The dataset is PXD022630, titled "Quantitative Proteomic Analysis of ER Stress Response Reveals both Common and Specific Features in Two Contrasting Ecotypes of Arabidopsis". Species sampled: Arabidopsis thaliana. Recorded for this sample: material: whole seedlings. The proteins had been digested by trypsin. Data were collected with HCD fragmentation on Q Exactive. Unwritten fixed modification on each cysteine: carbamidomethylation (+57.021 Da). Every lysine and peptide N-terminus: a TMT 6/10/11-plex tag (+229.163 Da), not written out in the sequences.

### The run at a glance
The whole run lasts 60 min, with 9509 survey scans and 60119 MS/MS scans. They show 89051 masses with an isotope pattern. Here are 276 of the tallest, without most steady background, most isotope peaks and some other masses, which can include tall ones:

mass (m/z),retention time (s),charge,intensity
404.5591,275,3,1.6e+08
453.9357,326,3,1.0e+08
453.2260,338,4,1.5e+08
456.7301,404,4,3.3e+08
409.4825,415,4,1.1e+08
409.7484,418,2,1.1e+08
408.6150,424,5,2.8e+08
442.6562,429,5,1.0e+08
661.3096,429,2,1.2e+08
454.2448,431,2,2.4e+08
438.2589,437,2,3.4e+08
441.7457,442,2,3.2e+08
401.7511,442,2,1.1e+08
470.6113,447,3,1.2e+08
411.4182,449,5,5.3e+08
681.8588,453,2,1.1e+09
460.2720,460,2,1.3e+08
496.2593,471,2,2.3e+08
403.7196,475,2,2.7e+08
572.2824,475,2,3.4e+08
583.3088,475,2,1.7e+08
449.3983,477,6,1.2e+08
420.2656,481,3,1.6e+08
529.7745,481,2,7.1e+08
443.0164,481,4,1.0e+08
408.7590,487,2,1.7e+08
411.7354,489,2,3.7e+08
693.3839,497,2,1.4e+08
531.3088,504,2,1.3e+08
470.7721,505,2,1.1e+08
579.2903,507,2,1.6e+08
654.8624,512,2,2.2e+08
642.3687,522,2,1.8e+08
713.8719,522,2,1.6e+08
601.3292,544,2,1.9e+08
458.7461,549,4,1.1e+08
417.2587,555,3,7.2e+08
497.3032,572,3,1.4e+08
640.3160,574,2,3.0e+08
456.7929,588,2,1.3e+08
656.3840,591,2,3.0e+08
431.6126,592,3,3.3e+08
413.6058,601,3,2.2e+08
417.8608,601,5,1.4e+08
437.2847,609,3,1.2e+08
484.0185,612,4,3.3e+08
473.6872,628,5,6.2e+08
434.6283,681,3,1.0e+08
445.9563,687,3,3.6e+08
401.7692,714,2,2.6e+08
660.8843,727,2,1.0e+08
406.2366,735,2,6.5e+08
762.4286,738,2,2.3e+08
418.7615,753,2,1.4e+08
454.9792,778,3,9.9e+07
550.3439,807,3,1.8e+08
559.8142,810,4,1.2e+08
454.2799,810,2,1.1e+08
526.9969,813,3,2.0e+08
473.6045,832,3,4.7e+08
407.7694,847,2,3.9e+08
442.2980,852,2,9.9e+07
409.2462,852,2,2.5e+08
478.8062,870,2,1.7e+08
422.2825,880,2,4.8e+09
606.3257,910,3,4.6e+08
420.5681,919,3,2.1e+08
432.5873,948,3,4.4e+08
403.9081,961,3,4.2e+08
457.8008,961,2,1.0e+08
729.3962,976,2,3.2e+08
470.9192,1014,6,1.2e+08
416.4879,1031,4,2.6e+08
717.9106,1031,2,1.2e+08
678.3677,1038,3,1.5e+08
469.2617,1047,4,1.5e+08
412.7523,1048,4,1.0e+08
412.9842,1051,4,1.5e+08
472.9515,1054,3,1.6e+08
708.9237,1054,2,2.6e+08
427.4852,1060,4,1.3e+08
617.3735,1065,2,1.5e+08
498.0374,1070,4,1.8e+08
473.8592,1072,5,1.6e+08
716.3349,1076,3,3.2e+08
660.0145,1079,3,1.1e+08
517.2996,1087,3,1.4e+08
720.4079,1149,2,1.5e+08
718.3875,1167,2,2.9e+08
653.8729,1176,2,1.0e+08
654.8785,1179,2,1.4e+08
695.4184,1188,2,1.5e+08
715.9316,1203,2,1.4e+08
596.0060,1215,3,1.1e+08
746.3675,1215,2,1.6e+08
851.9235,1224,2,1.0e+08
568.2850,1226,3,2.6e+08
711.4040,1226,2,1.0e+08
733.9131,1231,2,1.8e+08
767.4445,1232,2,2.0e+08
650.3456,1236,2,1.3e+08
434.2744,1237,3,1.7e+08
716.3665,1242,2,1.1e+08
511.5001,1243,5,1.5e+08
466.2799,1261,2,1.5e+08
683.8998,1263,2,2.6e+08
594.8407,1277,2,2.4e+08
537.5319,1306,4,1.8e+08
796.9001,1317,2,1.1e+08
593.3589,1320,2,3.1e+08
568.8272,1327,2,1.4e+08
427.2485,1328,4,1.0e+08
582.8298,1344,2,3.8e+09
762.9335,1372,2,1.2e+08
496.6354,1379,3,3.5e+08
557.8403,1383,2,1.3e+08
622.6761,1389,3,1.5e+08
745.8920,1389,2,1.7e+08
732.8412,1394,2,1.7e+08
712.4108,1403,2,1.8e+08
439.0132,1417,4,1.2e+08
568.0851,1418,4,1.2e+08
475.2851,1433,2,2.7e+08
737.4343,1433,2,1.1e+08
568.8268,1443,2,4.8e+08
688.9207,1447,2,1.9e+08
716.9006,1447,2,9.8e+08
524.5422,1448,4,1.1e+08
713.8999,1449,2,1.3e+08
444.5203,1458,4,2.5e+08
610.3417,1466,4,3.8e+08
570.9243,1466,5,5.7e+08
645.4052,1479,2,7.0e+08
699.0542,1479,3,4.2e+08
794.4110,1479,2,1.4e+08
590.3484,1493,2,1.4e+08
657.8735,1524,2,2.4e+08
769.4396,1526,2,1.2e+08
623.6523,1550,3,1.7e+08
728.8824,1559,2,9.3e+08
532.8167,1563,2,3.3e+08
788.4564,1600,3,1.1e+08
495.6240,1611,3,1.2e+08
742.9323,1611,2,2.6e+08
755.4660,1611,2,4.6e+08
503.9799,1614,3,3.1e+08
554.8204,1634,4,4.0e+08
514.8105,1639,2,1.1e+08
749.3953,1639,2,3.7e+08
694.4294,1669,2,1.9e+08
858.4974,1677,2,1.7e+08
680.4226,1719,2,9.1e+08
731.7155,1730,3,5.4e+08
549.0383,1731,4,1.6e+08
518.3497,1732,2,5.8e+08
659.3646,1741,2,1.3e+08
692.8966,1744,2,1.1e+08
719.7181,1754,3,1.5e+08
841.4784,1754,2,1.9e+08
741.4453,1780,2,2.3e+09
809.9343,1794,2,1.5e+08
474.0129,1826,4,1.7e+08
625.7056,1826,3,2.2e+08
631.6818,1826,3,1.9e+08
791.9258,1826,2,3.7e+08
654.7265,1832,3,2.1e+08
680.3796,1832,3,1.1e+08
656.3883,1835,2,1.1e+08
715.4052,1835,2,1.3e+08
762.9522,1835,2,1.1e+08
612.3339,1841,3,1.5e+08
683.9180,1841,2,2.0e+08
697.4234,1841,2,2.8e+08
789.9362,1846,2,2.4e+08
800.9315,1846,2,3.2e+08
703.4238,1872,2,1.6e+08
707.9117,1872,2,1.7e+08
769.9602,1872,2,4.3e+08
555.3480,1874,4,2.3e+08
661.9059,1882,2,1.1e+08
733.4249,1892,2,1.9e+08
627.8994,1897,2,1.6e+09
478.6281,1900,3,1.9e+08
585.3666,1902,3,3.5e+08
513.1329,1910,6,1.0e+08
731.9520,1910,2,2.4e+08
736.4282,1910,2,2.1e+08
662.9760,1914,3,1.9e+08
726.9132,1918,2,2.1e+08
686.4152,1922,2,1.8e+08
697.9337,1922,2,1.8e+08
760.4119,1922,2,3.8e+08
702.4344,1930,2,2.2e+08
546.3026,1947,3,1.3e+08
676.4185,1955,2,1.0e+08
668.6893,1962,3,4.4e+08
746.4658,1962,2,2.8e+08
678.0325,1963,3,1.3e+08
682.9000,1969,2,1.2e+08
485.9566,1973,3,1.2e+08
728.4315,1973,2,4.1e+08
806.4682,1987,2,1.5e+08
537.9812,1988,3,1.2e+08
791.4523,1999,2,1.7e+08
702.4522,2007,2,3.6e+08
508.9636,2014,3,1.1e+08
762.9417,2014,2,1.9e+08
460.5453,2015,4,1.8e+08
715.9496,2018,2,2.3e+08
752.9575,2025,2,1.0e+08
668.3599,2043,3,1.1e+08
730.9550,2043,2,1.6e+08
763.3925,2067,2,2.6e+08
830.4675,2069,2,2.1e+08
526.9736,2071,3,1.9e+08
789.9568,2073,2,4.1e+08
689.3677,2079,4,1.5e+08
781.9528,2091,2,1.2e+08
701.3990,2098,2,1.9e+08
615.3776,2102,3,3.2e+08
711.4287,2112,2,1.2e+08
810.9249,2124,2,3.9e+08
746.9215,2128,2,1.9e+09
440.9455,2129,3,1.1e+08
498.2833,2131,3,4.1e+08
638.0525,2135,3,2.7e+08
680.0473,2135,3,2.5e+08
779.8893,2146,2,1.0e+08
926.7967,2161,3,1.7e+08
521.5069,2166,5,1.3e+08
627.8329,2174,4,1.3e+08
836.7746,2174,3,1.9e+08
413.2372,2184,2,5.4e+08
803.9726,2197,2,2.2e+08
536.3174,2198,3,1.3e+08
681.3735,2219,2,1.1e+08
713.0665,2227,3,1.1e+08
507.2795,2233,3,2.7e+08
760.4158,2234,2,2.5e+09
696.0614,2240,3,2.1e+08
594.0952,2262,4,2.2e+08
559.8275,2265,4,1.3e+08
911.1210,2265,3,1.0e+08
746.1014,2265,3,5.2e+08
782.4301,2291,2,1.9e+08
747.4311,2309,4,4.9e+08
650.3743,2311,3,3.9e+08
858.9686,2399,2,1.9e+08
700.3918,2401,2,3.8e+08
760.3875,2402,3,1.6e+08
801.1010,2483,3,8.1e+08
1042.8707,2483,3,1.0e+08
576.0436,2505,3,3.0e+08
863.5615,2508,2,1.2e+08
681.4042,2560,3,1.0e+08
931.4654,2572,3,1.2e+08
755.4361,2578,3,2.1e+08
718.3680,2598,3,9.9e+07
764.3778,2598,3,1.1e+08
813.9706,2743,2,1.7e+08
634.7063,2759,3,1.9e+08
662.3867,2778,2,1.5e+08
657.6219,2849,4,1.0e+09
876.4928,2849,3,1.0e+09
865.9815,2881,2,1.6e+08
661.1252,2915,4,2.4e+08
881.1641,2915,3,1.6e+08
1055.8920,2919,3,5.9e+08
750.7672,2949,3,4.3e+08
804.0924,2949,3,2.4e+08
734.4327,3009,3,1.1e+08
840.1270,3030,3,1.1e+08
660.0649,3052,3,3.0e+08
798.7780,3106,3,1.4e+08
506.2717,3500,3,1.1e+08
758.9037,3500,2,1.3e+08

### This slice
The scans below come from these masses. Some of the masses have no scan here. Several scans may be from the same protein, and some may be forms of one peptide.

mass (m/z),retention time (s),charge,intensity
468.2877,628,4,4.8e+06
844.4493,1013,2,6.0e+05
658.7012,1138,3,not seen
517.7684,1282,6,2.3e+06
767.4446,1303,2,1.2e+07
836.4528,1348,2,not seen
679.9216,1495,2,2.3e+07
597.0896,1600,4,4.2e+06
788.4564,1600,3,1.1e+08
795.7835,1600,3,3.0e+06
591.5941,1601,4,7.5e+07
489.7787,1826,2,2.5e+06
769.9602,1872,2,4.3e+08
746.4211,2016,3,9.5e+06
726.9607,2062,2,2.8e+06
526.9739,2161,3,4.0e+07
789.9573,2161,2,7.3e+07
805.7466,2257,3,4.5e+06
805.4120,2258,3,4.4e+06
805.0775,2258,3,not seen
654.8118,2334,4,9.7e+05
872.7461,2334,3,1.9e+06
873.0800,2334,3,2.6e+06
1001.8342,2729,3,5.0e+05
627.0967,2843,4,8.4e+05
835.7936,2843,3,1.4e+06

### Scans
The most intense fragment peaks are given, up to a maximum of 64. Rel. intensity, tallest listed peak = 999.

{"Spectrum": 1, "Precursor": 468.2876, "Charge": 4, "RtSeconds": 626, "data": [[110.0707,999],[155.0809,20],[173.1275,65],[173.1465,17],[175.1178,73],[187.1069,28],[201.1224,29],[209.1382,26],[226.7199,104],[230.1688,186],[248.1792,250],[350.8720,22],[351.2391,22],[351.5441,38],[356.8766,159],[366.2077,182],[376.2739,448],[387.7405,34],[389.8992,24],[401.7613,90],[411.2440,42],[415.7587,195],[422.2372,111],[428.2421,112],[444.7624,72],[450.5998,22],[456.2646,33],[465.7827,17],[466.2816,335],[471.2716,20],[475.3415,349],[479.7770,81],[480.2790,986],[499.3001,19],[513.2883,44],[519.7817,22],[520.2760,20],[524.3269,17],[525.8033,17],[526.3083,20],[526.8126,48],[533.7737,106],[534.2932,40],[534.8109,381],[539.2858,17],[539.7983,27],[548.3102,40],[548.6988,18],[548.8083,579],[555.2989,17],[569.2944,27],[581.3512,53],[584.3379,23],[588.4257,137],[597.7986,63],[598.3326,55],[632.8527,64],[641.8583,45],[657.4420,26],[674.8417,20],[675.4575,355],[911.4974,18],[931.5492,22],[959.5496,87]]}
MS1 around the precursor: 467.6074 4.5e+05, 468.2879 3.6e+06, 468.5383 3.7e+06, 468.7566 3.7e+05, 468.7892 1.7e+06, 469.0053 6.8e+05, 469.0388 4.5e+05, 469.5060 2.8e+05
Peak annotations: {"376.2739": "y1 +K", "475.3415": "y2 +V", "588.4257": "y3 +L", "675.4575": "y4 +S", "351.2391": "b2++ +KN", "415.7587": "b3++ +E", "959.5496": "b4 +E", "480.2790": "b4++", "548.8083": "b5++ +H", "366.2077": "b5+++", "641.8583": "b7++ +VS", "428.2421": "b7+++", "657.4420": "y4-H2O", "471.2716": "b4-H2O++", "539.7983": "b5-H2O++", "632.8527": "b7-H2O++", "931.5492": "a4", "173.1275": "internal-SL-CO", "187.1069": "internal-VS", "201.1224": "internal-SL", "110.0707": "H immonium", "230.1688": "cleaved tag"}
Possible identities:
* KNEEHVSLVK | 99%

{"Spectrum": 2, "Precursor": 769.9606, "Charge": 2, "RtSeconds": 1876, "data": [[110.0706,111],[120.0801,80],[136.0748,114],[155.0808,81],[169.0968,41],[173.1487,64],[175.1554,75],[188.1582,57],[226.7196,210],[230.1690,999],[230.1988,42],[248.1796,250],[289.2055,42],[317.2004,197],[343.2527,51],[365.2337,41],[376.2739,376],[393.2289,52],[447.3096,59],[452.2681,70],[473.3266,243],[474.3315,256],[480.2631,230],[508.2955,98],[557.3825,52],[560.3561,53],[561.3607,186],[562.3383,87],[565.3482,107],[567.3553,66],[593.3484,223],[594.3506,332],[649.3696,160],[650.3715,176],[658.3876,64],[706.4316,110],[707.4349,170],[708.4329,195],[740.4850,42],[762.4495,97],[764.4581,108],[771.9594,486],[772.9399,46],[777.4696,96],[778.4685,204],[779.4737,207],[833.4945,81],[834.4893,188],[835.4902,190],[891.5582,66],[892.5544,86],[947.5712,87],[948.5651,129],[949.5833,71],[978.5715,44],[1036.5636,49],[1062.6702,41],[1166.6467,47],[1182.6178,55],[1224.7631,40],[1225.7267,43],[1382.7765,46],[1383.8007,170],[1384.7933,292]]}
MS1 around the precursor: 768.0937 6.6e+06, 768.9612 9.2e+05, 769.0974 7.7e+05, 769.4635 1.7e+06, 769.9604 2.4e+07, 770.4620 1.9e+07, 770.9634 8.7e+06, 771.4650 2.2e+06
Peak annotations: {"376.2739": "y1 +K", "562.3383": "y3 +GE", "649.3696": "y4 +S", "762.4495": "y5 +I", "833.4945": "y6 +A", "317.2004": "b1 +S", "480.2631": "b2 +Y", "593.3484": "b3 +L", "706.4316": "b4 +I", "777.4696": "b5 +A", "289.2055": "a1", "452.2681": "a2", "565.3482": "a3", "136.0748": "Y immonium", "230.1690": "cleaved tag"}
Possible identities:
* SYLIAISGEK | 99%

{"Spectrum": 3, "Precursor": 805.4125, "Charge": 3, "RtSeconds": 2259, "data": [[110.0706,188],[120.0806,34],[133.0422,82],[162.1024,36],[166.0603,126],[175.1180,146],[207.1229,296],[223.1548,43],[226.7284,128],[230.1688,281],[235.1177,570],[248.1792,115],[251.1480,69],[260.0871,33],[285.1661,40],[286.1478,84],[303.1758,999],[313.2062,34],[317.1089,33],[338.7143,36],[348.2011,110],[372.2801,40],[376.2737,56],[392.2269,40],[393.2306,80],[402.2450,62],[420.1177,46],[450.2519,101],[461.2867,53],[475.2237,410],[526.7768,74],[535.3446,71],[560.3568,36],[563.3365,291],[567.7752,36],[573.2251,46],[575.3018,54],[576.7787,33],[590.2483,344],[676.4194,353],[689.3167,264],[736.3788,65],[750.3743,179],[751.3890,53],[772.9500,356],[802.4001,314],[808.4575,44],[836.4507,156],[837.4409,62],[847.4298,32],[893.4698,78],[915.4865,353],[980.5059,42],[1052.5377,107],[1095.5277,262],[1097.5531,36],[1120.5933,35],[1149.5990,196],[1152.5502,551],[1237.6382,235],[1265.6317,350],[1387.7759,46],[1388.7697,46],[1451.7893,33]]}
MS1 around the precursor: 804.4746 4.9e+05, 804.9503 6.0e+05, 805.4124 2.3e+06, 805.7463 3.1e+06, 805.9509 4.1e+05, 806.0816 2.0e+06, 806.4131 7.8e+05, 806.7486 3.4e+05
Peak annotations: {"175.1180": "y1 +R", "303.1758": "y2 +Q", "475.2237": "y4 +GD", "590.2483": "y5 +N[Deamidated]", "689.3167": "y6 +V", "802.4001": "y7 +I", "915.4865": "y8 +L", "1052.5377": "y9 +H", "526.7768": "y9++", "1149.5990": "y10 +P", "575.3018": "y10++", "393.2306": "b1 +Y", "450.2519": "b2 +G", "563.3365": "b3 +L", "676.4194": "b4 +L", "836.4507": "b5 +C", "893.4698": "b6 +G", "980.5059": "b7 +S", "1095.5277": "b8 +D", "1152.5502": "b9 +G", "1265.6317": "b10 +L", "750.3743": "b12++ +PH", "285.1661": "y2-H2O", "286.1478": "y2-NH3", "573.2251": "y5-NH3", "535.3446": "a3", "808.4575": "a5", "1237.6382": "a10", "207.1229": "internal-PH-CO", "223.1548": "internal-HL-CO", "235.1177": "internal-PH", "251.1480": "internal-HL", "260.0871": "internal-GSD", "317.1089": "internal-GSDG", "348.2011": "internal-LPH", "420.1177": "internal-CGSD", "461.2867": "internal-LPHL", "560.3568": "internal-PHLIV", "110.0706": "H immonium", "133.0422": "C(cam) immonium", "230.1688": "cleaved tag", "837.4409": "b5 13C"}
Possible identities:
* YGLLCGSDGLPHLIVN[Deamidated]GDQR | 99%

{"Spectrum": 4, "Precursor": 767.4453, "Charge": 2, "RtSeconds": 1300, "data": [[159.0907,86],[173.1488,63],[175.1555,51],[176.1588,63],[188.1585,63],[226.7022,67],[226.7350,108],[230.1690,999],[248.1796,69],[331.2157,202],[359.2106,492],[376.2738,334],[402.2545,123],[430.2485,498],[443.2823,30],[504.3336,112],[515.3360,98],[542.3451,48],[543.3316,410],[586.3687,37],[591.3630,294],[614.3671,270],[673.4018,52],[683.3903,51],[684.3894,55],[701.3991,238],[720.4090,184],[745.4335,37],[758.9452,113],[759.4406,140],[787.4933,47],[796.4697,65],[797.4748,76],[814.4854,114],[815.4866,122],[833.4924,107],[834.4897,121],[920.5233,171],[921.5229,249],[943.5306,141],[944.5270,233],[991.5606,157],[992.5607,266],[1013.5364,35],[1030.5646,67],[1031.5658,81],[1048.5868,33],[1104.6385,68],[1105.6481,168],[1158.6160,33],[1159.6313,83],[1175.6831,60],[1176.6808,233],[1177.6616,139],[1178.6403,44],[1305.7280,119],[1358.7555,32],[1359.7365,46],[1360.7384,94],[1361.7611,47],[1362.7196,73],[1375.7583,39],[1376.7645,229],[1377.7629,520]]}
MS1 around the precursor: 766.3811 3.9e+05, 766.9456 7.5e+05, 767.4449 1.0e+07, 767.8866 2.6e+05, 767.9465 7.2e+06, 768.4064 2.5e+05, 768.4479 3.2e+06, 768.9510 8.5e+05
Peak annotations: {"376.2738": "y1 +K", "504.3336": "y2 +Q", "591.3630": "y3 +S", "720.4090": "y4 +E", "833.4924": "y5 +L", "920.5233": "y6 +S", "991.5606": "y7 +A", "1104.6385": "y8 +L", "1175.6831": "y9 +A", "359.2106": "b1 +E", "430.2485": "b2 +A", "543.3316": "b3 +L", "614.3671": "b4 +A", "701.3991": "b5 +S", "814.4854": "b6 +L", "943.5306": "b7 +E", "1030.5646": "b8 +S", "1158.6160": "b9 +Q", "815.4866": "y5-H2O", "683.3903": "b5-H2O", "796.4697": "b6-H2O", "331.2157": "a1", "402.2545": "a2", "515.3360": "a3", "586.3687": "a4", "673.4018": "a5", "758.9452": "p-NH3++", "230.1690": "cleaved tag", "759.4406": "p-NH3++ 13C", "1031.5658": "b8 13C"}
Possible identities:
* EALASLESQK | 99%

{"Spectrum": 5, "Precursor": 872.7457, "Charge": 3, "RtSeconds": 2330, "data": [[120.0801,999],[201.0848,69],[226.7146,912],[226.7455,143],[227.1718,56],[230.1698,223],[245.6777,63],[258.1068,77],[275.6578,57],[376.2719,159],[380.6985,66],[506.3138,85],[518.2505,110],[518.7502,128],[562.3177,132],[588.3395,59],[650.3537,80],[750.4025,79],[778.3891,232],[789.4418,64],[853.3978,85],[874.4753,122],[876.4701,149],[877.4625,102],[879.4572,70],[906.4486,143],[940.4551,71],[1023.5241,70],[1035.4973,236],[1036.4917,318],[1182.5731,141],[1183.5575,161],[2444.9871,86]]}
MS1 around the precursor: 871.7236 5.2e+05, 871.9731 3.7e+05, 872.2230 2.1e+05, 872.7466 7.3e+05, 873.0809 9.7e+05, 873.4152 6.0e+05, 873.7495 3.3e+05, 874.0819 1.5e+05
Peak annotations: {"376.2719": "y1 +K", "940.4551": "y6", "562.3177": "b4", "778.3891": "b6 +SE", "906.4486": "b7 +Q", "1035.4973": "b8 +E", "1182.5731": "b9 +F", "876.4701": "y6-CH4SO", "1023.5241": "y7-CH4SO", "750.4025": "a6", "120.0801": "F immonium", "230.1698": "cleaved tag", "877.4625": "y6-CH4SO 13C", "1183.5575": "b9 13C"}
Possible identities:
* FAGGSEQEFFAEFSNSM[Oxidation]EK | 90%

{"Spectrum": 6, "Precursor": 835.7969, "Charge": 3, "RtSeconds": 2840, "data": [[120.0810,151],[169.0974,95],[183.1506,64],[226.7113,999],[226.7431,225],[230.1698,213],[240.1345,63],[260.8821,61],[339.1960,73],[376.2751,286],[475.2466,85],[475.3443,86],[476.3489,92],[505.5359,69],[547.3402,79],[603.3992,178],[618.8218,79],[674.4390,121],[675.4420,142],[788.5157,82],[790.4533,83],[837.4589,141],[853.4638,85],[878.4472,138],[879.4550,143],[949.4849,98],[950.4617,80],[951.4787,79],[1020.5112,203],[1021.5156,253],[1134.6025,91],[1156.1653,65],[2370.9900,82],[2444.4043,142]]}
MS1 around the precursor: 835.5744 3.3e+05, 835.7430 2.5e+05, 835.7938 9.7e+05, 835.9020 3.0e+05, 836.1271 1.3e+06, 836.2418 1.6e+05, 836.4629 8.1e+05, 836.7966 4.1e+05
Peak annotations: {"376.2751": "y1 +K", "475.3443": "y2 +V", "603.3992": "y3 +Q", "674.4390": "y4 +A", "547.3402": "b3 +GLF", "878.4472": "b6 +ESD", "949.4849": "b7 +A", "1020.5112": "b8 +A", "240.1345": "internal-PAA", "120.0810": "F immonium", "230.1698": "cleaved tag", "879.4550": "b6 13C", "1021.5156": "b8 13C"}
Possible identities:
* GLFESDAALTMNPAALAQVK | 90%

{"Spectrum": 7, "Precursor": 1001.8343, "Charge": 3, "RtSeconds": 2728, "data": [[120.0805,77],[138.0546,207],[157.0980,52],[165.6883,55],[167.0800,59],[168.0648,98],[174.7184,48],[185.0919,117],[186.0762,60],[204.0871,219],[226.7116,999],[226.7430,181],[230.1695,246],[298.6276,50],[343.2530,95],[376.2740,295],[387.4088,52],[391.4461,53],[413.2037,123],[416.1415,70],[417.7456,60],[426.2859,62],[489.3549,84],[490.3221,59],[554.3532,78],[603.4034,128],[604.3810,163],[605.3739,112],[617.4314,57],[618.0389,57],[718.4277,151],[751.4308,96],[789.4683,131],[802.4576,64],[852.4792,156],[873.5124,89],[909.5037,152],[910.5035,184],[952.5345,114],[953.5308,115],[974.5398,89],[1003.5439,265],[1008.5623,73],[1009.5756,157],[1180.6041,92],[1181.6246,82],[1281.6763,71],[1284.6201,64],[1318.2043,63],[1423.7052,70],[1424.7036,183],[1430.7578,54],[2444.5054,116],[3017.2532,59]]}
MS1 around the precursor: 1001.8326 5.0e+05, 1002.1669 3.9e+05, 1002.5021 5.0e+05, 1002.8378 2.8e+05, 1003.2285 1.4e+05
Peak annotations: {"376.2740": "y1 +K", "489.3549": "y2 +L", "603.4034": "y3 +N", "718.4277": "y4 +D", "789.4683": "y5 +A", "952.5345": "y6 +Y", "343.2530": "b1 +L", "490.3221": "b2 +F", "751.4308": "b4 +NF", "852.4792": "b5 +T", "909.5037": "b6 +G", "1008.5623": "b7 +V", "1180.6041": "b9 +GD", "1423.7052": "b11 +QD", "413.2037": "internal-DPSL", "416.1415": "internal-GDQD", "120.0805": "F immonium", "230.1695": "cleaved tag", "953.5308": "y6 13C", "1181.6246": "b9 13C"}
Possible identities:
* LFNFTGVGDQDPSLDSEYADNLK | 99%

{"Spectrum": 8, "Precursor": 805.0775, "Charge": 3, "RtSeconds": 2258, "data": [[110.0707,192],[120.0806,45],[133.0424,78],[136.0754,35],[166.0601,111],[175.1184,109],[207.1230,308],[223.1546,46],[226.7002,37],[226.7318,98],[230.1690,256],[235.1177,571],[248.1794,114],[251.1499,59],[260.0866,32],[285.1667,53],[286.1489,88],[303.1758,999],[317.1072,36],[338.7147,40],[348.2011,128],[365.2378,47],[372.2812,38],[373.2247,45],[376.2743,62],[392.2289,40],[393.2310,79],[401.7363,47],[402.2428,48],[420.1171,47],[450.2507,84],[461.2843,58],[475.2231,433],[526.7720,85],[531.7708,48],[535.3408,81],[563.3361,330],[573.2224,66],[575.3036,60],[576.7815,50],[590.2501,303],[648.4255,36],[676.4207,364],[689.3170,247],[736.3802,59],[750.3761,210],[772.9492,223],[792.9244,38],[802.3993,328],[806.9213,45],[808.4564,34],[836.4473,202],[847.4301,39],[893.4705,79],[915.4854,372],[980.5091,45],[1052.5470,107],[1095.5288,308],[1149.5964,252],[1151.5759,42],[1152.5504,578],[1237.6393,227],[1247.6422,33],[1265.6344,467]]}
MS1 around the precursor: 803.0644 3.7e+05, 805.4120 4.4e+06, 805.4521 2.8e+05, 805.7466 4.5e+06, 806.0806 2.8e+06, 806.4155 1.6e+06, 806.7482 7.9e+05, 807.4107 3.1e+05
Compared with scan 3, this peptide measures about 1.01 Da lighter. The peaks in common include scan 3's b7, b8, b9, b10, b12++, y1, y2 and y4.
Peak annotations: {"175.1184": "y1 +R", "303.1758": "y2 +Q", "475.2231": "y4 +GD", "393.2310": "b1 +Y", "450.2507": "b2 +G", "563.3361": "b3 +L", "676.4207": "b4 +L", "836.4473": "b5 +C", "893.4705": "b6 +G", "980.5091": "b7 +S", "1095.5288": "b8 +D", "1152.5504": "b9 +G", "1265.6344": "b10 +L", "750.3761": "b12++ +PH", "806.9213": "b13++ +L", "285.1667": "y2-H2O", "286.1489": "y2-NH3", "365.2378": "a1", "535.3408": "a3", "648.4255": "a4", "808.4564": "a5", "1237.6393": "a10", "207.1230": "internal-PH-CO", "223.1546": "internal-HL-CO", "235.1177": "internal-PH", "251.1499": "internal-HL", "260.0866": "internal-GSD", "317.1072": "internal-GSDG", "348.2011": "internal-LPH", "420.1171": "internal-CGSD", "461.2843": "internal-LPHL", "110.0707": "H immonium", "133.0424": "C(cam) immonium", "136.0754": "Y immonium", "230.1690": "cleaved tag"}
Possible identities:
* YGLLCGSDGLPHLIVNGDQR | 90%

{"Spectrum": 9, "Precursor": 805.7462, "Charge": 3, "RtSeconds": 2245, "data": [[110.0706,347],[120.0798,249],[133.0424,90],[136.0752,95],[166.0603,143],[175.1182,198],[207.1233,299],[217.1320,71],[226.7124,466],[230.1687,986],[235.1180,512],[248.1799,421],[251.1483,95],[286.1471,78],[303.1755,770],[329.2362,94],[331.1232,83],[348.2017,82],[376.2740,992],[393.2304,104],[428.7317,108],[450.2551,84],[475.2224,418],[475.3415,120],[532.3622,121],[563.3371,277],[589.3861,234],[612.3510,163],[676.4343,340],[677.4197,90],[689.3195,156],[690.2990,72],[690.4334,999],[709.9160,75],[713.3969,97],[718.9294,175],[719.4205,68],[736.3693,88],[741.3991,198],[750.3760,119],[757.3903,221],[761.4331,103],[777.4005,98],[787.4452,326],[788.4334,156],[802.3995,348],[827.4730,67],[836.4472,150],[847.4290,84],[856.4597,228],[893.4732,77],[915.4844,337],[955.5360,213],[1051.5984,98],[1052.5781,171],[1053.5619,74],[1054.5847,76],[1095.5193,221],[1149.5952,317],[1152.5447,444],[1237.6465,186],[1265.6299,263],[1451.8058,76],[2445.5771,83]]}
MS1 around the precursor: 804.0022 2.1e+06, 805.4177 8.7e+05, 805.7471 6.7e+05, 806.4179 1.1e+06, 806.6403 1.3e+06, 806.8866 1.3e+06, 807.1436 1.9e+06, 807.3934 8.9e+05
Peak annotations: {"175.1182": "y1 +R", "303.1755": "y2 +Q", "475.2224": "y4 +GD", "689.3195": "y6 +VN[Deamidated]", "802.3995": "y7 +I", "915.4844": "y8 +L", "1149.5952": "y10 +PH", "393.2304": "b1 +Y", "450.2551": "b2 +G", "563.3371": "b3 +L", "836.4472": "b5 +LC", "893.4732": "b6 +G", "1095.5193": "b8 +SD", "1152.5447": "b9 +G", "1265.6299": "b10 +L", "750.3760": "b12++ +PH", "286.1471": "y2-NH3", "1237.6465": "a10", "348.2017": "internal-LPH", "110.0706": "H immonium", "133.0424": "C(cam) immonium", "136.0752": "Y immonium", "230.1687": "cleaved tag"}
Possible identities:
* YGLLCGSDGLPHLIVN[Deamidated]GDQR selected as M+1 | 90%

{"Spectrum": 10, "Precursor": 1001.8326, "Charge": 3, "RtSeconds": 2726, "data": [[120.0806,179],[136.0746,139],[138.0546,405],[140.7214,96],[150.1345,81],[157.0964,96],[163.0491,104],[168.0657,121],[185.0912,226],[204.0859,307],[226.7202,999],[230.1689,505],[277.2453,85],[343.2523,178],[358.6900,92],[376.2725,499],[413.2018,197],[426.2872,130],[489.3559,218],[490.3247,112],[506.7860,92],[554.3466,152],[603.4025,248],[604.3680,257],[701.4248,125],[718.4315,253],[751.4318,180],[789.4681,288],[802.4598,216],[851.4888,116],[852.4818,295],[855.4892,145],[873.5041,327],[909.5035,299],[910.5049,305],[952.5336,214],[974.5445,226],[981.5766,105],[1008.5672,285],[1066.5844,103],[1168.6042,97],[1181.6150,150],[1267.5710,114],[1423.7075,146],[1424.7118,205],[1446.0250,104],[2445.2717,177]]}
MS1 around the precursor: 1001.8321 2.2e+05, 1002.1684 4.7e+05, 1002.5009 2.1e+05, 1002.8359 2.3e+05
Same precursor as scan 7 and at about the same time. The peaks in common include scan 7's b7, b11, y1, y2, y3, y4, y5 and y6.
Peak annotations: {"376.2725": "y1 +K", "489.3559": "y2 +L", "603.4025": "y3 +N", "718.4315": "y4 +D", "789.4681": "y5 +A", "952.5336": "y6 +Y", "1168.6042": "y8 +SE", "343.2523": "b1 +L", "490.3247": "b2 +F", "604.3680": "b3 +N", "751.4318": "b4 +F", "852.4818": "b5 +T", "909.5035": "b6 +G", "1008.5672": "b7 +V", "1423.7075": "b11", "157.0964": "internal-GV", "185.0912": "internal-PS", "413.2018": "internal-DPSL", "120.0806": "F immonium", "136.0746": "Y immonium", "230.1689": "cleaved tag", "910.5049": "b6 13C", "1424.7118": "b11 13C"}
Possible identities:
* LFNFTGVGDQDPSLDSEYADNLK | 99%

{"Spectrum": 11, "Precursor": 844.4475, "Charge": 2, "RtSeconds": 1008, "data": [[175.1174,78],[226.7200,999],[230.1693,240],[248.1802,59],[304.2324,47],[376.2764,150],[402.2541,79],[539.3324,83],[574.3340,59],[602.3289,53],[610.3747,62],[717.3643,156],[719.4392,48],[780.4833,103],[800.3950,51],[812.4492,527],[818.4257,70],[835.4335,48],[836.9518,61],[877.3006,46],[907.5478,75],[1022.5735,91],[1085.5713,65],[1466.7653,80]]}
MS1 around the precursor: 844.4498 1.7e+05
Peak annotations: {"376.2764": "y1 +K", "539.3324": "y2 +Y", "610.3747": "y3 +A", "402.2541": "b2 +TA", "602.3289": "b4 +AE", "717.3643": "b5 +D", "818.4257": "b6 +T", "907.5478": "y6-CH4SO", "1022.5735": "y7-CH4SO", "800.3950": "b6-H2O", "1085.5713": "b9-CH4SO", "574.3340": "a4", "812.4492": "p-CH4SO++", "835.4335": "p-H2O++", "230.1693": "cleaved tag"}
Possible identities:
* TAAEDTM[Oxidation]LAYK | 50%
* TAAEDTM[Oxidation]IAYK | 50%

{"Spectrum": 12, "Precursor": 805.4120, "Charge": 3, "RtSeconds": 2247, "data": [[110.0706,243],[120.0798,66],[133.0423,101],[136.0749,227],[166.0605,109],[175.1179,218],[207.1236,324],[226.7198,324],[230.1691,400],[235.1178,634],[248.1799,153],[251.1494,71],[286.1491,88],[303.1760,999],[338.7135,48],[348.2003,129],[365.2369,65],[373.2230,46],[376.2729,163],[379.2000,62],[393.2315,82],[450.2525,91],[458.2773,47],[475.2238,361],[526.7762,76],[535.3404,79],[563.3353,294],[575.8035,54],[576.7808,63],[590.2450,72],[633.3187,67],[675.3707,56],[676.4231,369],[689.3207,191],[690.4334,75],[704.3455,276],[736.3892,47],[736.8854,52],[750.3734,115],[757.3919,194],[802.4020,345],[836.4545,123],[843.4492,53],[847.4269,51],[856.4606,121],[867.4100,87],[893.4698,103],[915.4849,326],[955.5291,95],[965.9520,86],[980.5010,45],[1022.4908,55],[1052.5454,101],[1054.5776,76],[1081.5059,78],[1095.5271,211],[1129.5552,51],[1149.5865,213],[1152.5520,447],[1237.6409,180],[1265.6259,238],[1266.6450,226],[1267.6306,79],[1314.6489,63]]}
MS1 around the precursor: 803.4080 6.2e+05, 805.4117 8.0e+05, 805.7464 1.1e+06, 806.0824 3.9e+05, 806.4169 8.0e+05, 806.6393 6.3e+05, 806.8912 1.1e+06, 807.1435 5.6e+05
The same precursor as scan 3 and at about the same time. Shared peaks include scan 3's y4, y5, y6, y7, y8, y9, y9++ and y10.
Peak annotations: {"175.1179": "y1 +R", "303.1760": "y2 +Q", "475.2238": "y4 +GD", "590.2450": "y5 +N[Deamidated]", "689.3207": "y6 +V", "802.4020": "y7 +I", "915.4849": "y8 +L", "1052.5454": "y9 +H", "526.7762": "y9++", "1149.5865": "y10 +P", "393.2315": "b1 +Y", "450.2525": "b2 +G", "563.3353": "b3 +L", "676.4231": "b4 +L", "836.4545": "b5 +C", "893.4698": "b6 +G", "980.5010": "b7 +S", "1095.5271": "b8 +D", "1152.5520": "b9 +G", "1265.6259": "b10 +L", "750.3734": "b12++ +PH", "286.1491": "y2-NH3", "365.2369": "a1", "535.3404": "a3", "1237.6409": "a10", "207.1236": "internal-PH-CO", "235.1178": "internal-PH", "251.1494": "internal-HL", "348.2003": "internal-LPH", "675.3707": "internal-PHLIVN[Deamidated]", "110.0706": "H immonium", "133.0423": "C(cam) immonium", "136.0749": "Y immonium", "230.1691": "cleaved tag", "1266.6450": "b10 13C", "1267.6306": "b10 13C2"}
Possible identities:
* YGLLCGSDGLPHLIVN[Deamidated]GDQR | 99%

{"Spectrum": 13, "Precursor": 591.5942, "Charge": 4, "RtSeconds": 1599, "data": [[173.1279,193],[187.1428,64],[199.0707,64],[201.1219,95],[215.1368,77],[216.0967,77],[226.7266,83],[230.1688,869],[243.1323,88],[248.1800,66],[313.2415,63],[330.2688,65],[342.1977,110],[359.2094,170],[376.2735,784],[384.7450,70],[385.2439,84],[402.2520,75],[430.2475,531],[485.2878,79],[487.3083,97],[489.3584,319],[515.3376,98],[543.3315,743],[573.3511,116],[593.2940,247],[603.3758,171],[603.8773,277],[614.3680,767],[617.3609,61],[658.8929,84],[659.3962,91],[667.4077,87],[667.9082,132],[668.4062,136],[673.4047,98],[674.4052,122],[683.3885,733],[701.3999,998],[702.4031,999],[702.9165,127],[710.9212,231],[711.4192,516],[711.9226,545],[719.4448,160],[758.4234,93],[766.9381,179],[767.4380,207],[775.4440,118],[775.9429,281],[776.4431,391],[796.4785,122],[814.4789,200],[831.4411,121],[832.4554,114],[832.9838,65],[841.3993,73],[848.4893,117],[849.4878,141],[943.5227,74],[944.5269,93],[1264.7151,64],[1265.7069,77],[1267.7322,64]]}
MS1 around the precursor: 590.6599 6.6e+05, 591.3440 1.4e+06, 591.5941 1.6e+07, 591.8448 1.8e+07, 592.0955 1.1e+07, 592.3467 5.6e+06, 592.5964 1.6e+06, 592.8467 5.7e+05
Relative to scan 4, the neutral mass is about 829.47 Da heavier. The peaks in common include scan 4's b1, b2, b3, b4, b5, b6, b7 and y1.
Peak annotations: {"376.2735": "y1 +K", "489.3584": "y2 +I", "719.4448": "y4 +ET", "848.4893": "y5 +E", "603.3758": "y6++ +K", "667.4077": "y7++ +Q", "710.9212": "y8++ +S", "775.4440": "y9++ +E", "359.2094": "b1 +E", "430.2475": "b2 +A", "543.3315": "b3 +L", "614.3680": "b4 +A", "701.3999": "b5 +S", "814.4789": "b6 +L", "943.5227": "b7 +E", "658.8929": "y7-NH3++", "683.3885": "b5-H2O", "796.4785": "b6-H2O", "402.2520": "a2", "515.3376": "a3", "673.4047": "a5", "173.1279": "internal-SL-CO", "187.1428": "internal-TI-CO", "201.1219": "internal-SL", "215.1368": "internal-TI", "216.0967": "internal-SQ", "243.1323": "internal-LE", "385.2439": "internal-LASL", "487.3083": "internal-KE", "573.3511": "internal-SQK", "702.4031": "internal-ESQK", "230.1688": "cleaved tag", "659.3962": "y7-NH3++ 13C", "667.9082": "y7++ 13C", "668.4062": "y7++ 13C2"}
Possible identities:
* EALASLESQKEETIK | 99%

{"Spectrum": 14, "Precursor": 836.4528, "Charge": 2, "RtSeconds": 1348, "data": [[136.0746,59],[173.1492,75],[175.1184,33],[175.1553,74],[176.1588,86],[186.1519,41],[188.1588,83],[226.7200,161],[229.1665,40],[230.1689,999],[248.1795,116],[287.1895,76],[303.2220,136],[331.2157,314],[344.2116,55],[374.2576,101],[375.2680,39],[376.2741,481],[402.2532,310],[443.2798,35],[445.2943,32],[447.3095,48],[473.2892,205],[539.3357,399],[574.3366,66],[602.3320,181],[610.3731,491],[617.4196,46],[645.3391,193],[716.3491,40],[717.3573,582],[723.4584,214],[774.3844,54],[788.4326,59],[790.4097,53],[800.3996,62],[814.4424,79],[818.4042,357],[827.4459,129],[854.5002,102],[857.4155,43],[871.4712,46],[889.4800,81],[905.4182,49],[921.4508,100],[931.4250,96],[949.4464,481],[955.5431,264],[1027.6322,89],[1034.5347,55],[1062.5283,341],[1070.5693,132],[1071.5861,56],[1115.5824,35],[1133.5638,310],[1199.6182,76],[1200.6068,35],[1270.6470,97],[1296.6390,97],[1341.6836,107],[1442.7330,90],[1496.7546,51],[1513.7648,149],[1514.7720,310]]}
Peak annotations: {"376.2741": "y1 +K", "539.3357": "y2 +Y", "610.3731": "y3 +A", "723.4584": "y4 +L", "854.5002": "y5 +M", "955.5431": "y6 +T", "1070.5693": "y7 +D", "1199.6182": "y8 +E", "1270.6470": "y9 +A", "1341.6836": "y10 +A", "331.2157": "b1 +T", "402.2532": "b2 +A", "473.2892": "b3 +A", "602.3320": "b4 +E", "717.3573": "b5 +D", "818.4042": "b6 +T", "949.4464": "b7 +M", "1062.5283": "b8 +L", "1133.5638": "b9 +A", "1296.6390": "b10 +Y", "800.3996": "b6-H2O", "303.2220": "a1", "374.2576": "a2", "445.2943": "a3", "574.3366": "a4", "790.4097": "a6", "921.4508": "a7", "1034.5347": "a8", "827.4459": "p-H2O++", "136.0746": "Y immonium", "230.1689": "cleaved tag", "375.2680": "a2 13C", "1071.5861": "y7 13C", "1200.6068": "y8 13C"}
Possible identities:
* TAAEDTMLAYK | 50%
* TAAEDTMIAYK | 50%

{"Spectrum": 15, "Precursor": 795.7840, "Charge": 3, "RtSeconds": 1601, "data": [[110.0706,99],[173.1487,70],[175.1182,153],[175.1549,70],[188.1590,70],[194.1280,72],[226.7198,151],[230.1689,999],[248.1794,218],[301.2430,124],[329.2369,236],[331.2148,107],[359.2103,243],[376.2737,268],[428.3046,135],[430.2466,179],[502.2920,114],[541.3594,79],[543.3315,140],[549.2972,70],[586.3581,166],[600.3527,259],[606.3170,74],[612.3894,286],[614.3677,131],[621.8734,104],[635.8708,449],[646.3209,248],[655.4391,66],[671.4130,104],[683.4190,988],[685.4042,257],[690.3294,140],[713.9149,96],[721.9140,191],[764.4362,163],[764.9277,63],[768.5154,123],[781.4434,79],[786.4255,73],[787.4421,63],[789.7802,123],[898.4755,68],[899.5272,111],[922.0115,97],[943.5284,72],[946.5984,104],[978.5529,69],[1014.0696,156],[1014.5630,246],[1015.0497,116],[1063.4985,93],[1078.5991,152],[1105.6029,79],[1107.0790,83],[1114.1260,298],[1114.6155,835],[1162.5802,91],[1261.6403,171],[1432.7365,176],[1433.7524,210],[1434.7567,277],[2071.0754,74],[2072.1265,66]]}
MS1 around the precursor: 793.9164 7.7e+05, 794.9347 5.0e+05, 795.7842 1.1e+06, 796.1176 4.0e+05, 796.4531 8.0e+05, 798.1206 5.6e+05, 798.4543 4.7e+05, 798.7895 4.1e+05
Against scan 13, this peptide measures about 21.98 Da heavier. Shared peaks include that scan's b1, b2, b3, b4, b7 and y1. Moved by the same mass, divided by the ion's charge: that scan's y8++ to 721.9140, y9++ to 786.4255.
Peak annotations: {"376.2737": "y1 +K", "721.9140": "y8++", "786.4255": "y9++ +E", "922.0115": "y12++ +ASL", "978.5529": "y13++ +L", "1014.0696": "y14++ +A", "359.2103": "b1 +E", "430.2466": "b2 +A", "543.3315": "b3 +L", "614.3677": "b4 +A", "943.5284": "b7 +SLE", "898.4755": "b12++", "331.2148": "a1", "789.7802": "p-H2O+++", "230.1689": "cleaved tag", "1014.5630": "y14++ 13C", "1015.0497": "y14++ 13C2"}
Possible identities:
* EALASLESQKEETIK with a sodium ion in place of a proton (+21.982 Da); the site is not settled | 90%

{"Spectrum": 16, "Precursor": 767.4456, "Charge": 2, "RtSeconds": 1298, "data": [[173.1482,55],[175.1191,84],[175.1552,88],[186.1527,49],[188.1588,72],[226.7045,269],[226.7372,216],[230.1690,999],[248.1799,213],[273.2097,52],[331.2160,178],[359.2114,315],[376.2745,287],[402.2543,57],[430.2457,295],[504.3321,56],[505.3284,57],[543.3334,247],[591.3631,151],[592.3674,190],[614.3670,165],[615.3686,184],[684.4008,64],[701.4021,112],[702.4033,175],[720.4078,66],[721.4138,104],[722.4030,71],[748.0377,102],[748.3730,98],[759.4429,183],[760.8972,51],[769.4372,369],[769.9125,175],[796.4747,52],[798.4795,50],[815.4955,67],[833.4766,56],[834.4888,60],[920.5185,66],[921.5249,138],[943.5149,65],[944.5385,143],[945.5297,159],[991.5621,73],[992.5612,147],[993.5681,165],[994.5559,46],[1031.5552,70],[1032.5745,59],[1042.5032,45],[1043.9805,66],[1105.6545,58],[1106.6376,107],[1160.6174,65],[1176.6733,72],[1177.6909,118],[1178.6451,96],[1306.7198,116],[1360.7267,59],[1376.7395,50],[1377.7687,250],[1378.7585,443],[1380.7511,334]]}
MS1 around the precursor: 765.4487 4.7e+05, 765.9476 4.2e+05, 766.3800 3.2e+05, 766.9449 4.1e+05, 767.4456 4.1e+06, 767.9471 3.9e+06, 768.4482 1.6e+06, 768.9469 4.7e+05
Same precursor as scan 4 and at about the same time. The peaks in common include that scan's b7, y1, y2, y3, y4, y5, y6 and y7.
Peak annotations: {"376.2745": "y1 +K", "504.3321": "y2 +Q", "591.3631": "y3 +S", "720.4078": "y4 +E", "833.4766": "y5 +L", "920.5185": "y6 +S", "991.5621": "y7 +A", "359.2114": "b1 +E", "430.2457": "b2 +A", "543.3334": "b3 +L", "614.3670": "b4 +A", "701.4021": "b5 +S", "943.5149": "b7 +LE", "702.4033": "y4-H2O", "796.4747": "b6-H2O", "331.2160": "a1", "402.2543": "a2", "230.1690": "cleaved tag"}
Possible identities:
* EALASLESQK | 99%

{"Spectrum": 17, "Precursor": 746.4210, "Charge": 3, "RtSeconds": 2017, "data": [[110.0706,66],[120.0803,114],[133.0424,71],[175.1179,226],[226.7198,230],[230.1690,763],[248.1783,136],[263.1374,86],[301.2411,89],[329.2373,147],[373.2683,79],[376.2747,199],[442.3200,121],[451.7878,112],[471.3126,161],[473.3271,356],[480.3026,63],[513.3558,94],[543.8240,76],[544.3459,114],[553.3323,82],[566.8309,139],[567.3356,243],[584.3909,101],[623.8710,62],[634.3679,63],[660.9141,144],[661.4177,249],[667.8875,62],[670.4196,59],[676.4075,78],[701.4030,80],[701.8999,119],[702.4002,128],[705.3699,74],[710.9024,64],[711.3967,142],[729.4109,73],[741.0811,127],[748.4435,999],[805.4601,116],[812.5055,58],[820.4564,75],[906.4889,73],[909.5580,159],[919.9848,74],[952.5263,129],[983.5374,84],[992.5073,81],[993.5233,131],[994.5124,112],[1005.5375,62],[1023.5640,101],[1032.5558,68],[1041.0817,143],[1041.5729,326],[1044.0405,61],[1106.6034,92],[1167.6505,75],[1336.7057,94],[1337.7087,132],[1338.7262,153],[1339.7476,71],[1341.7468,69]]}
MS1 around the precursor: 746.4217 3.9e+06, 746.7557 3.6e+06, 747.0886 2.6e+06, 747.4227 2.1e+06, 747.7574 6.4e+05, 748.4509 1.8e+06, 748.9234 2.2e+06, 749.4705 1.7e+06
Peak annotations: {"175.1179": "y1 +R", "705.3699": "y6", "992.5073": "y9 +SSI", "451.7878": "b4++", "566.8309": "b6++ +TE", "952.5263": "y15-NH3++", "701.4030": "b9-H2O++", "701.8999": "b9-NH3++", "1023.5640": "b15-NH3++", "133.0424": "C(cam) immonium", "230.1690": "cleaved tag", "702.4002": "b9-NH3++ 13C"}
Possible identities:
* SKVETELSSICSGILR | 90%

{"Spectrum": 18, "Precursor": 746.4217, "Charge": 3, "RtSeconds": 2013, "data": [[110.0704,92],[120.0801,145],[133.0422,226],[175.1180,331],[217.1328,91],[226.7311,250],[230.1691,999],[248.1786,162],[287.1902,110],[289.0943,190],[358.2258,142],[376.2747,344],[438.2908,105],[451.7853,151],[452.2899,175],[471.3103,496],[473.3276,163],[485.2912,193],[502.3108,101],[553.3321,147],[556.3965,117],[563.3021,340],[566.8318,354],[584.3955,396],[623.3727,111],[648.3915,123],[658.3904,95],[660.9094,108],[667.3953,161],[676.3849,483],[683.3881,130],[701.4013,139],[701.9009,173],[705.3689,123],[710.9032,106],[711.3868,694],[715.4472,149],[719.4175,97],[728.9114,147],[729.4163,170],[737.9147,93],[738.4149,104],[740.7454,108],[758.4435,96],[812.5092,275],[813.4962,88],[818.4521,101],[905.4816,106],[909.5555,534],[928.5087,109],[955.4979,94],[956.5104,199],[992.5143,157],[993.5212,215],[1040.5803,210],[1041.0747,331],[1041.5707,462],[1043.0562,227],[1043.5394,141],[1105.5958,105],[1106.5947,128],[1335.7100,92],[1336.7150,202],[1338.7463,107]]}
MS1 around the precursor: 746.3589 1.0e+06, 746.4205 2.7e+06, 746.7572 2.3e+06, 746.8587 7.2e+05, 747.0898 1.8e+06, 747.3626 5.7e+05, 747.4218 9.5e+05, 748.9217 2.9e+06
Same precursor as scan 17 and at about the same time. The peaks in common include scan 17's b4++, b6++, y1, y6 and y9.
Peak annotations: {"175.1180": "y1 +R", "705.3689": "y6", "818.4521": "y7 +I", "905.4816": "y8 +S", "992.5143": "y9 +S", "1105.5958": "y10 +L", "451.7853": "b4++", "502.3108": "b5++ +T", "566.8318": "b6++ +E", "623.3727": "b7++ +L", "701.4013": "b9-H2O++", "740.7454": "p-NH3+++", "133.0422": "C(cam) immonium", "230.1691": "cleaved tag", "701.9009": "b9-H2O++ 13C", "1106.5947": "y10 13C"}
Possible identities:
* SKVETELSSICSGILR | 99%

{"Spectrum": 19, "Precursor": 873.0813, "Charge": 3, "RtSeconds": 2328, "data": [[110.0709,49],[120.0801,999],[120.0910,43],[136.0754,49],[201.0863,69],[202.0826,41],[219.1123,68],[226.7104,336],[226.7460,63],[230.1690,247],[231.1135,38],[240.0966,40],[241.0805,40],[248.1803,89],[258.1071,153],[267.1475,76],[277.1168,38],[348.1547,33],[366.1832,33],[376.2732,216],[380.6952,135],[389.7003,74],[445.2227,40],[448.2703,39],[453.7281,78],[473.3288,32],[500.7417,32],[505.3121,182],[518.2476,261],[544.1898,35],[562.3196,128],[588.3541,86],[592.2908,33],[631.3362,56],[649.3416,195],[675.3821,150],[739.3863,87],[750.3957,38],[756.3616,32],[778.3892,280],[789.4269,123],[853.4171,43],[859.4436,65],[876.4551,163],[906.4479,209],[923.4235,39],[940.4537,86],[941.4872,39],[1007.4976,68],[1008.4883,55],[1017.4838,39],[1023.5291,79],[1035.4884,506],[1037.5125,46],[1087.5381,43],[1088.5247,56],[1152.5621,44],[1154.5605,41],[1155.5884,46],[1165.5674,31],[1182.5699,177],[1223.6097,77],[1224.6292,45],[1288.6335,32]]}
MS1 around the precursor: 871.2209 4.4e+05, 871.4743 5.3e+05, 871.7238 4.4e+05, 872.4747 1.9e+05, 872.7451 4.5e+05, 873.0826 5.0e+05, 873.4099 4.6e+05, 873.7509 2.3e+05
Peak annotations: {"376.2732": "y1 +K", "739.3863": "y4 +SM[Oxidation]E", "853.4171": "y5 +N", "940.4537": "y6 +S", "1087.5381": "y7 +F", "448.2703": "b2 +FA", "505.3121": "b3 +G", "562.3196": "b4 +G", "649.3416": "b5 +S", "778.3892": "b6 +E", "906.4479": "b7 +Q", "1035.4884": "b8 +E", "1182.5699": "b9 +F", "588.3541": "y3-CH4SO", "675.3821": "y4-CH4SO", "789.4269": "y5-CH4SO", "876.4551": "y6-CH4SO", "923.4235": "y6-NH3", "1023.5291": "y7-CH4SO", "1152.5621": "y8-CH4SO", "1223.6097": "y9-CH4SO", "631.3362": "b5-H2O", "1017.4838": "b8-H2O", "1165.5674": "b9-NH3", "750.3957": "a6", "1007.4976": "a8", "1154.5605": "a9", "201.0863": "internal-AE", "202.0826": "internal-SN", "219.1123": "internal-FA", "240.0966": "internal-EQ-H2O", "258.1071": "internal-EQ", "277.1168": "internal-EF", "348.1547": "internal-FAE", "366.1832": "internal-FFA", "120.0801": "F immonium", "230.1690": "cleaved tag", "1008.4883": "a8 13C", "1088.5247": "y7 13C", "1224.6292": "y9-CH4SO 13C"}
Possible identities:
* FAGGSEQEFFAEFSNSM[Oxidation]EK selected as M+1 | 99%

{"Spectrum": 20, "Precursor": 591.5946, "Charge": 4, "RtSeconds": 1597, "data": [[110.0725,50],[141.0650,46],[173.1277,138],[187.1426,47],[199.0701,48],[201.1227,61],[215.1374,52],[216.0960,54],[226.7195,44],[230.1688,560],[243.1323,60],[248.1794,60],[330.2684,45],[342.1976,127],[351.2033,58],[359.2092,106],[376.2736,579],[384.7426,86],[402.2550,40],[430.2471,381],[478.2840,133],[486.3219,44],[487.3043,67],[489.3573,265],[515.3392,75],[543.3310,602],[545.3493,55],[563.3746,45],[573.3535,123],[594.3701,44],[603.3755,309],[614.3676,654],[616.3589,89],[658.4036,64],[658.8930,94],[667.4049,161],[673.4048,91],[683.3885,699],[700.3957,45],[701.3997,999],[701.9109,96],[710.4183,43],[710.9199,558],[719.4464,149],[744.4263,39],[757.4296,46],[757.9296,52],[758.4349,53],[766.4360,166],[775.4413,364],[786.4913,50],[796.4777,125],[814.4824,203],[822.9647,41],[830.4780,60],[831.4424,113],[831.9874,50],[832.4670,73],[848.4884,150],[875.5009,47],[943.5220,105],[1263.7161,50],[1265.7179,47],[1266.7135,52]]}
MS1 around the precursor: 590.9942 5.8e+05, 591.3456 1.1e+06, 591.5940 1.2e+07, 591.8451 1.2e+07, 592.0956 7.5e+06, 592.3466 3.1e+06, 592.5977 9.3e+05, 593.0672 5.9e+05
Same precursor as scan 13 and at about the same time. The peaks in common include that scan's y1, y2, y4, y5, y6++, y7++, y8++ and y9++.
Peak annotations: {"376.2736": "y1 +K", "489.3573": "y2 +I", "719.4464": "y4 +ET", "848.4884": "y5 +E", "603.3755": "y6++ +K", "667.4049": "y7++ +Q", "710.9199": "y8++ +S", "775.4413": "y9++ +E", "831.9874": "y10++ +L", "875.5009": "y11++ +S", "359.2092": "b1 +E", "430.2471": "b2 +A", "543.3310": "b3 +L", "614.3676": "b4 +A", "701.3997": "b5 +S", "814.4824": "b6 +L", "943.5220": "b7 +E", "758.4349": "b10++ +SQK", "822.9647": "b11++ +E", "830.4780": "y5-H2O", "594.3701": "y6-H2O++", "658.4036": "y7-H2O++", "658.8930": "y7-NH3++", "701.9109": "y8-H2O++", "766.4360": "y9-H2O++", "683.3885": "b5-H2O", "796.4777": "b6-H2O", "402.2550": "a2", "515.3392": "a3", "673.4048": "a5", "786.4913": "a6", "173.1277": "internal-SL-CO", "187.1426": "internal-TI-CO", "201.1227": "internal-SL", "215.1374": "internal-TI", "216.0960": "internal-SQ", "243.1323": "internal-LE", "486.3219": "internal-QK", "487.3043": "internal-KE", "573.3535": "internal-SQK", "230.1688": "cleaved tag"}
Possible identities:
* EALASLESQKEETIK | 99%

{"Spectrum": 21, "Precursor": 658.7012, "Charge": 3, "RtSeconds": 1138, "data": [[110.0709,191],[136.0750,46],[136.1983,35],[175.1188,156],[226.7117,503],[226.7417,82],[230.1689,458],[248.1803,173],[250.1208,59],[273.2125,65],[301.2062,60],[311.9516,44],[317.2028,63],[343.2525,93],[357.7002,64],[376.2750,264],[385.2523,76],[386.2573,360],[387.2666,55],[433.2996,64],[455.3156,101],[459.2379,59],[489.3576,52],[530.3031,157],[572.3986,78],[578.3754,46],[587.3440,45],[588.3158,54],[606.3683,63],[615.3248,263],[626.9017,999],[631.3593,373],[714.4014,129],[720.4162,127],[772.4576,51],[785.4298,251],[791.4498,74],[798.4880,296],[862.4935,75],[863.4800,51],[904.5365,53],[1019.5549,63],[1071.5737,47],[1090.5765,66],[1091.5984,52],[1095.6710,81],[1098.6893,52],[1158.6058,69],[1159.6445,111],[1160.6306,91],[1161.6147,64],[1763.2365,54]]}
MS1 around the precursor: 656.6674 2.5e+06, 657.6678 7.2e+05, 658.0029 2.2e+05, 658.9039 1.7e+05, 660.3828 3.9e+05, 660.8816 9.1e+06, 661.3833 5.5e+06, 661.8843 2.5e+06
Peak annotations: {"175.1188": "y1 +R", "385.2523": "y3 +PI", "720.4162": "y6 +PTH", "791.4498": "y7 +A", "904.5365": "y8 +L", "1019.5549": "y9 +D", "1090.5765": "y10 +A", "301.2062": "b1 +A", "615.3248": "b4 +AQD", "714.4014": "b5 +V", "785.4298": "b6 +A", "273.2125": "a1", "110.0709": "H immonium", "230.1689": "cleaved tag"}
Possible identities:
* AAQDVAVADLAPTHPIR | 99%

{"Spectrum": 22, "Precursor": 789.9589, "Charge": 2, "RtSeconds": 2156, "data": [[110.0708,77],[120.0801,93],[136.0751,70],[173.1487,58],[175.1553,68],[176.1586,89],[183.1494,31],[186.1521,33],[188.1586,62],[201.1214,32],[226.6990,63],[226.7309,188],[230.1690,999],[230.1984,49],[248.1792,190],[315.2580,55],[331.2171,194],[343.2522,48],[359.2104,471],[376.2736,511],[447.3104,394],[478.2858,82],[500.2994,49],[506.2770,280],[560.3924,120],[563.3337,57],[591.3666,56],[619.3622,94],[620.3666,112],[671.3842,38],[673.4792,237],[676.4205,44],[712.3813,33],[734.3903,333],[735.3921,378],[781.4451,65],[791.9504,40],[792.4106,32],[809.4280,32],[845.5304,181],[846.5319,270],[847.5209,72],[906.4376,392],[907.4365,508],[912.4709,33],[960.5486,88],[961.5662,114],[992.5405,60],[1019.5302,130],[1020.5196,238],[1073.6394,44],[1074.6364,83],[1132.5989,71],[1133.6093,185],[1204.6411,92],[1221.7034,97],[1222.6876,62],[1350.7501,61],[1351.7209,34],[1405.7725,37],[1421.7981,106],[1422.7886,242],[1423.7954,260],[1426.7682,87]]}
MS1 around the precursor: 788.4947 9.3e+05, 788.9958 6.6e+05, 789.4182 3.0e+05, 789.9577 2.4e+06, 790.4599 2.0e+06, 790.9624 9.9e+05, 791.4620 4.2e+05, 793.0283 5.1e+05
Peak annotations: {"376.2736": "y1 +K", "447.3104": "y2 +A", "560.3924": "y3 +I", "673.4792": "y4 +L", "845.5304": "y6 +GD", "960.5486": "y7 +N[Deamidated]", "1073.6394": "y8 +L", "359.2104": "b1 +E", "506.2770": "b2 +F", "619.3622": "b3 +L", "734.3903": "b4 +N[Deamidated]", "906.4376": "b6 +GD", "1019.5302": "b7 +L", "1132.5989": "b8 +I", "331.2171": "a1", "478.2858": "a2", "591.3666": "a3", "781.4451": "p-NH3++", "120.0801": "F immonium", "230.1690": "cleaved tag"}
Possible identities:
* EFLN[Deamidated]GDLIAK | 99%

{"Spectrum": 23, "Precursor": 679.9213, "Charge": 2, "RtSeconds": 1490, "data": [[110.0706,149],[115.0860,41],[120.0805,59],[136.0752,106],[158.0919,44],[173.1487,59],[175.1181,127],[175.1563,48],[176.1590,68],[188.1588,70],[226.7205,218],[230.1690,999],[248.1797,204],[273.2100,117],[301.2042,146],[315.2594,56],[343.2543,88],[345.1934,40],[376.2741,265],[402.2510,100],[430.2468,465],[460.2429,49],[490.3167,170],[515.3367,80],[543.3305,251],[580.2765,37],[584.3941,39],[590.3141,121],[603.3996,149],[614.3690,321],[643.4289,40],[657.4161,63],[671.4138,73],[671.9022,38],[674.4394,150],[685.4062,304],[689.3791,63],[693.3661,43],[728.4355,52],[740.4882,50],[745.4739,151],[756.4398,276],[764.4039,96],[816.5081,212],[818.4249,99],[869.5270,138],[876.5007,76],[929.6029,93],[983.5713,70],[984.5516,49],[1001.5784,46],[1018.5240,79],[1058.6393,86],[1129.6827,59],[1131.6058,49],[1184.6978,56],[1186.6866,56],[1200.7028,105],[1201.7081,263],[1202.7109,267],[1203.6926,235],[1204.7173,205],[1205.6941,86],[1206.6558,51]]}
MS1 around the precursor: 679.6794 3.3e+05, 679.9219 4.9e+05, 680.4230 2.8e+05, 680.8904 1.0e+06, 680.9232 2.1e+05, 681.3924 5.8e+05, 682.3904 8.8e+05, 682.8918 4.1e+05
Peak annotations: {"376.2741": "y1 +K", "490.3167": "y2 +N", "603.3996": "y3 +L", "674.4394": "y4 +A", "745.4739": "y5 +A", "816.5081": "y6 +A", "929.6029": "y7 +I", "1058.6393": "y8 +E", "301.2042": "b1 +A", "430.2468": "b2 +E", "543.3305": "b3 +I", "614.3690": "b4 +A", "685.4062": "b5 +A", "756.4398": "b6 +A", "869.5270": "b7 +L", "983.5713": "b8 +N", "657.4161": "y4-NH3", "728.4355": "y5-NH3", "273.2100": "a1", "402.2510": "a2", "515.3367": "a3", "671.4138": "p-NH3++", "230.1690": "cleaved tag"}
Possible identities:
* AEIAAALNK | 99%
Apparently also in the isolation window: CTVVEPSDGVALANYGR, charge 3, m/z 679.68; its peaks: y1 175.1181, y5 580.2765, b3 590.3141, b4 689.3791, y6 693.3661, y7 764.4039, b5 818.4249

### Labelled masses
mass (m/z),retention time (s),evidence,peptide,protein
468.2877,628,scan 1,KNEEHVSLVK,GRF8
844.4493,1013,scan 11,TAAEDTM[Oxidation]LAYK (I or L uncertain),GRF8 (or a close relative)
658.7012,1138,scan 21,AAQDVAVADLAPTHPIR,GRF8
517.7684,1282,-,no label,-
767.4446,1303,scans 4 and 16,EALASLESQK,PDE334
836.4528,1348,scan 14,TAAEDTMLAYK (I or L uncertain),GRF8 (or a close relative)
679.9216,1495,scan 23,AEIAAALNK,PDE334
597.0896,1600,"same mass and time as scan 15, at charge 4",EALASLESQKEETIK with a sodium ion in place of a proton (+21.982 Da) (unlocalised),PDE334
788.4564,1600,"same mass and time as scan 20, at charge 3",EALASLESQKEETIK,PDE334
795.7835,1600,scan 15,EALASLESQKEETIK with a sodium ion in place of a proton (+21.982 Da) (unlocalised),PDE334
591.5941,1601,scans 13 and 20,EALASLESQKEETIK,PDE334
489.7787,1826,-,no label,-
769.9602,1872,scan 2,SYLIAISGEK,PSAF
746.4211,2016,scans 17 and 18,SKVETELSSICSGILR,GRF8
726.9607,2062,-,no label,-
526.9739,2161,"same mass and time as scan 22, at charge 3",EFLN[Deamidated]GDLIAK,PSAF
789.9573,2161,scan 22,EFLN[Deamidated]GDLIAK,PSAF
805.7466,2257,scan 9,YGLLCGSDGLPHLIVN[Deamidated]GDQR selected as M+1,PSAF
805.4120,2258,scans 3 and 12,YGLLCGSDGLPHLIVN[Deamidated]GDQR,PSAF
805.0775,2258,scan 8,YGLLCGSDGLPHLIVNGDQR,PSAF
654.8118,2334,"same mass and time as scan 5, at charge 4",FAGGSEQEFFAEFSNSM[Oxidation]EK,PER39
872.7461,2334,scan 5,FAGGSEQEFFAEFSNSM[Oxidation]EK,PER39
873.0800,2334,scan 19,FAGGSEQEFFAEFSNSM[Oxidation]EK selected as M+1,PER39
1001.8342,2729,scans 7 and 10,LFNFTGVGDQDPSLDSEYADNLK,PER39
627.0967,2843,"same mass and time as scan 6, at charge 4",GLFESDAALTMNPAALAQVK,PER39
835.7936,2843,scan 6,GLFESDAALTMNPAALAQVK,PER39

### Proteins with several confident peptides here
- Scans 1, 11, 14, 17, 18 and 21: 4 peptides of 14-3-3-like protein G-BOX factor 14 kappa (GRF8, P48348). These scans cover residues 80-89, 93-108 and 149-176 of its 248 residues. 1 of the peptides could also come from a close relative.
- Scans 2, 3, 8, 9, 12 and 22: 3 peptides of Photosystem I reaction center subunit III, chloroplastic (PSAF, Q9SHE8). These scans cover residues 126-145, 170-179 and 210-219 of its 221 residues.
- Scans 4, 13, 15, 16, 20 and 23: 3 peptides of AT4g32260/F10M6_100 (PDE334, Q42139). These scans cover residues 151-159 and 185-199 of its 219 residues.
- Scans 5, 6, 7, 10 and 19: 3 peptides of Peroxidase 39 (PER39, Q9SUT2). These scans cover residues 206-228, 265-284 and 286-304 of its 326 residues.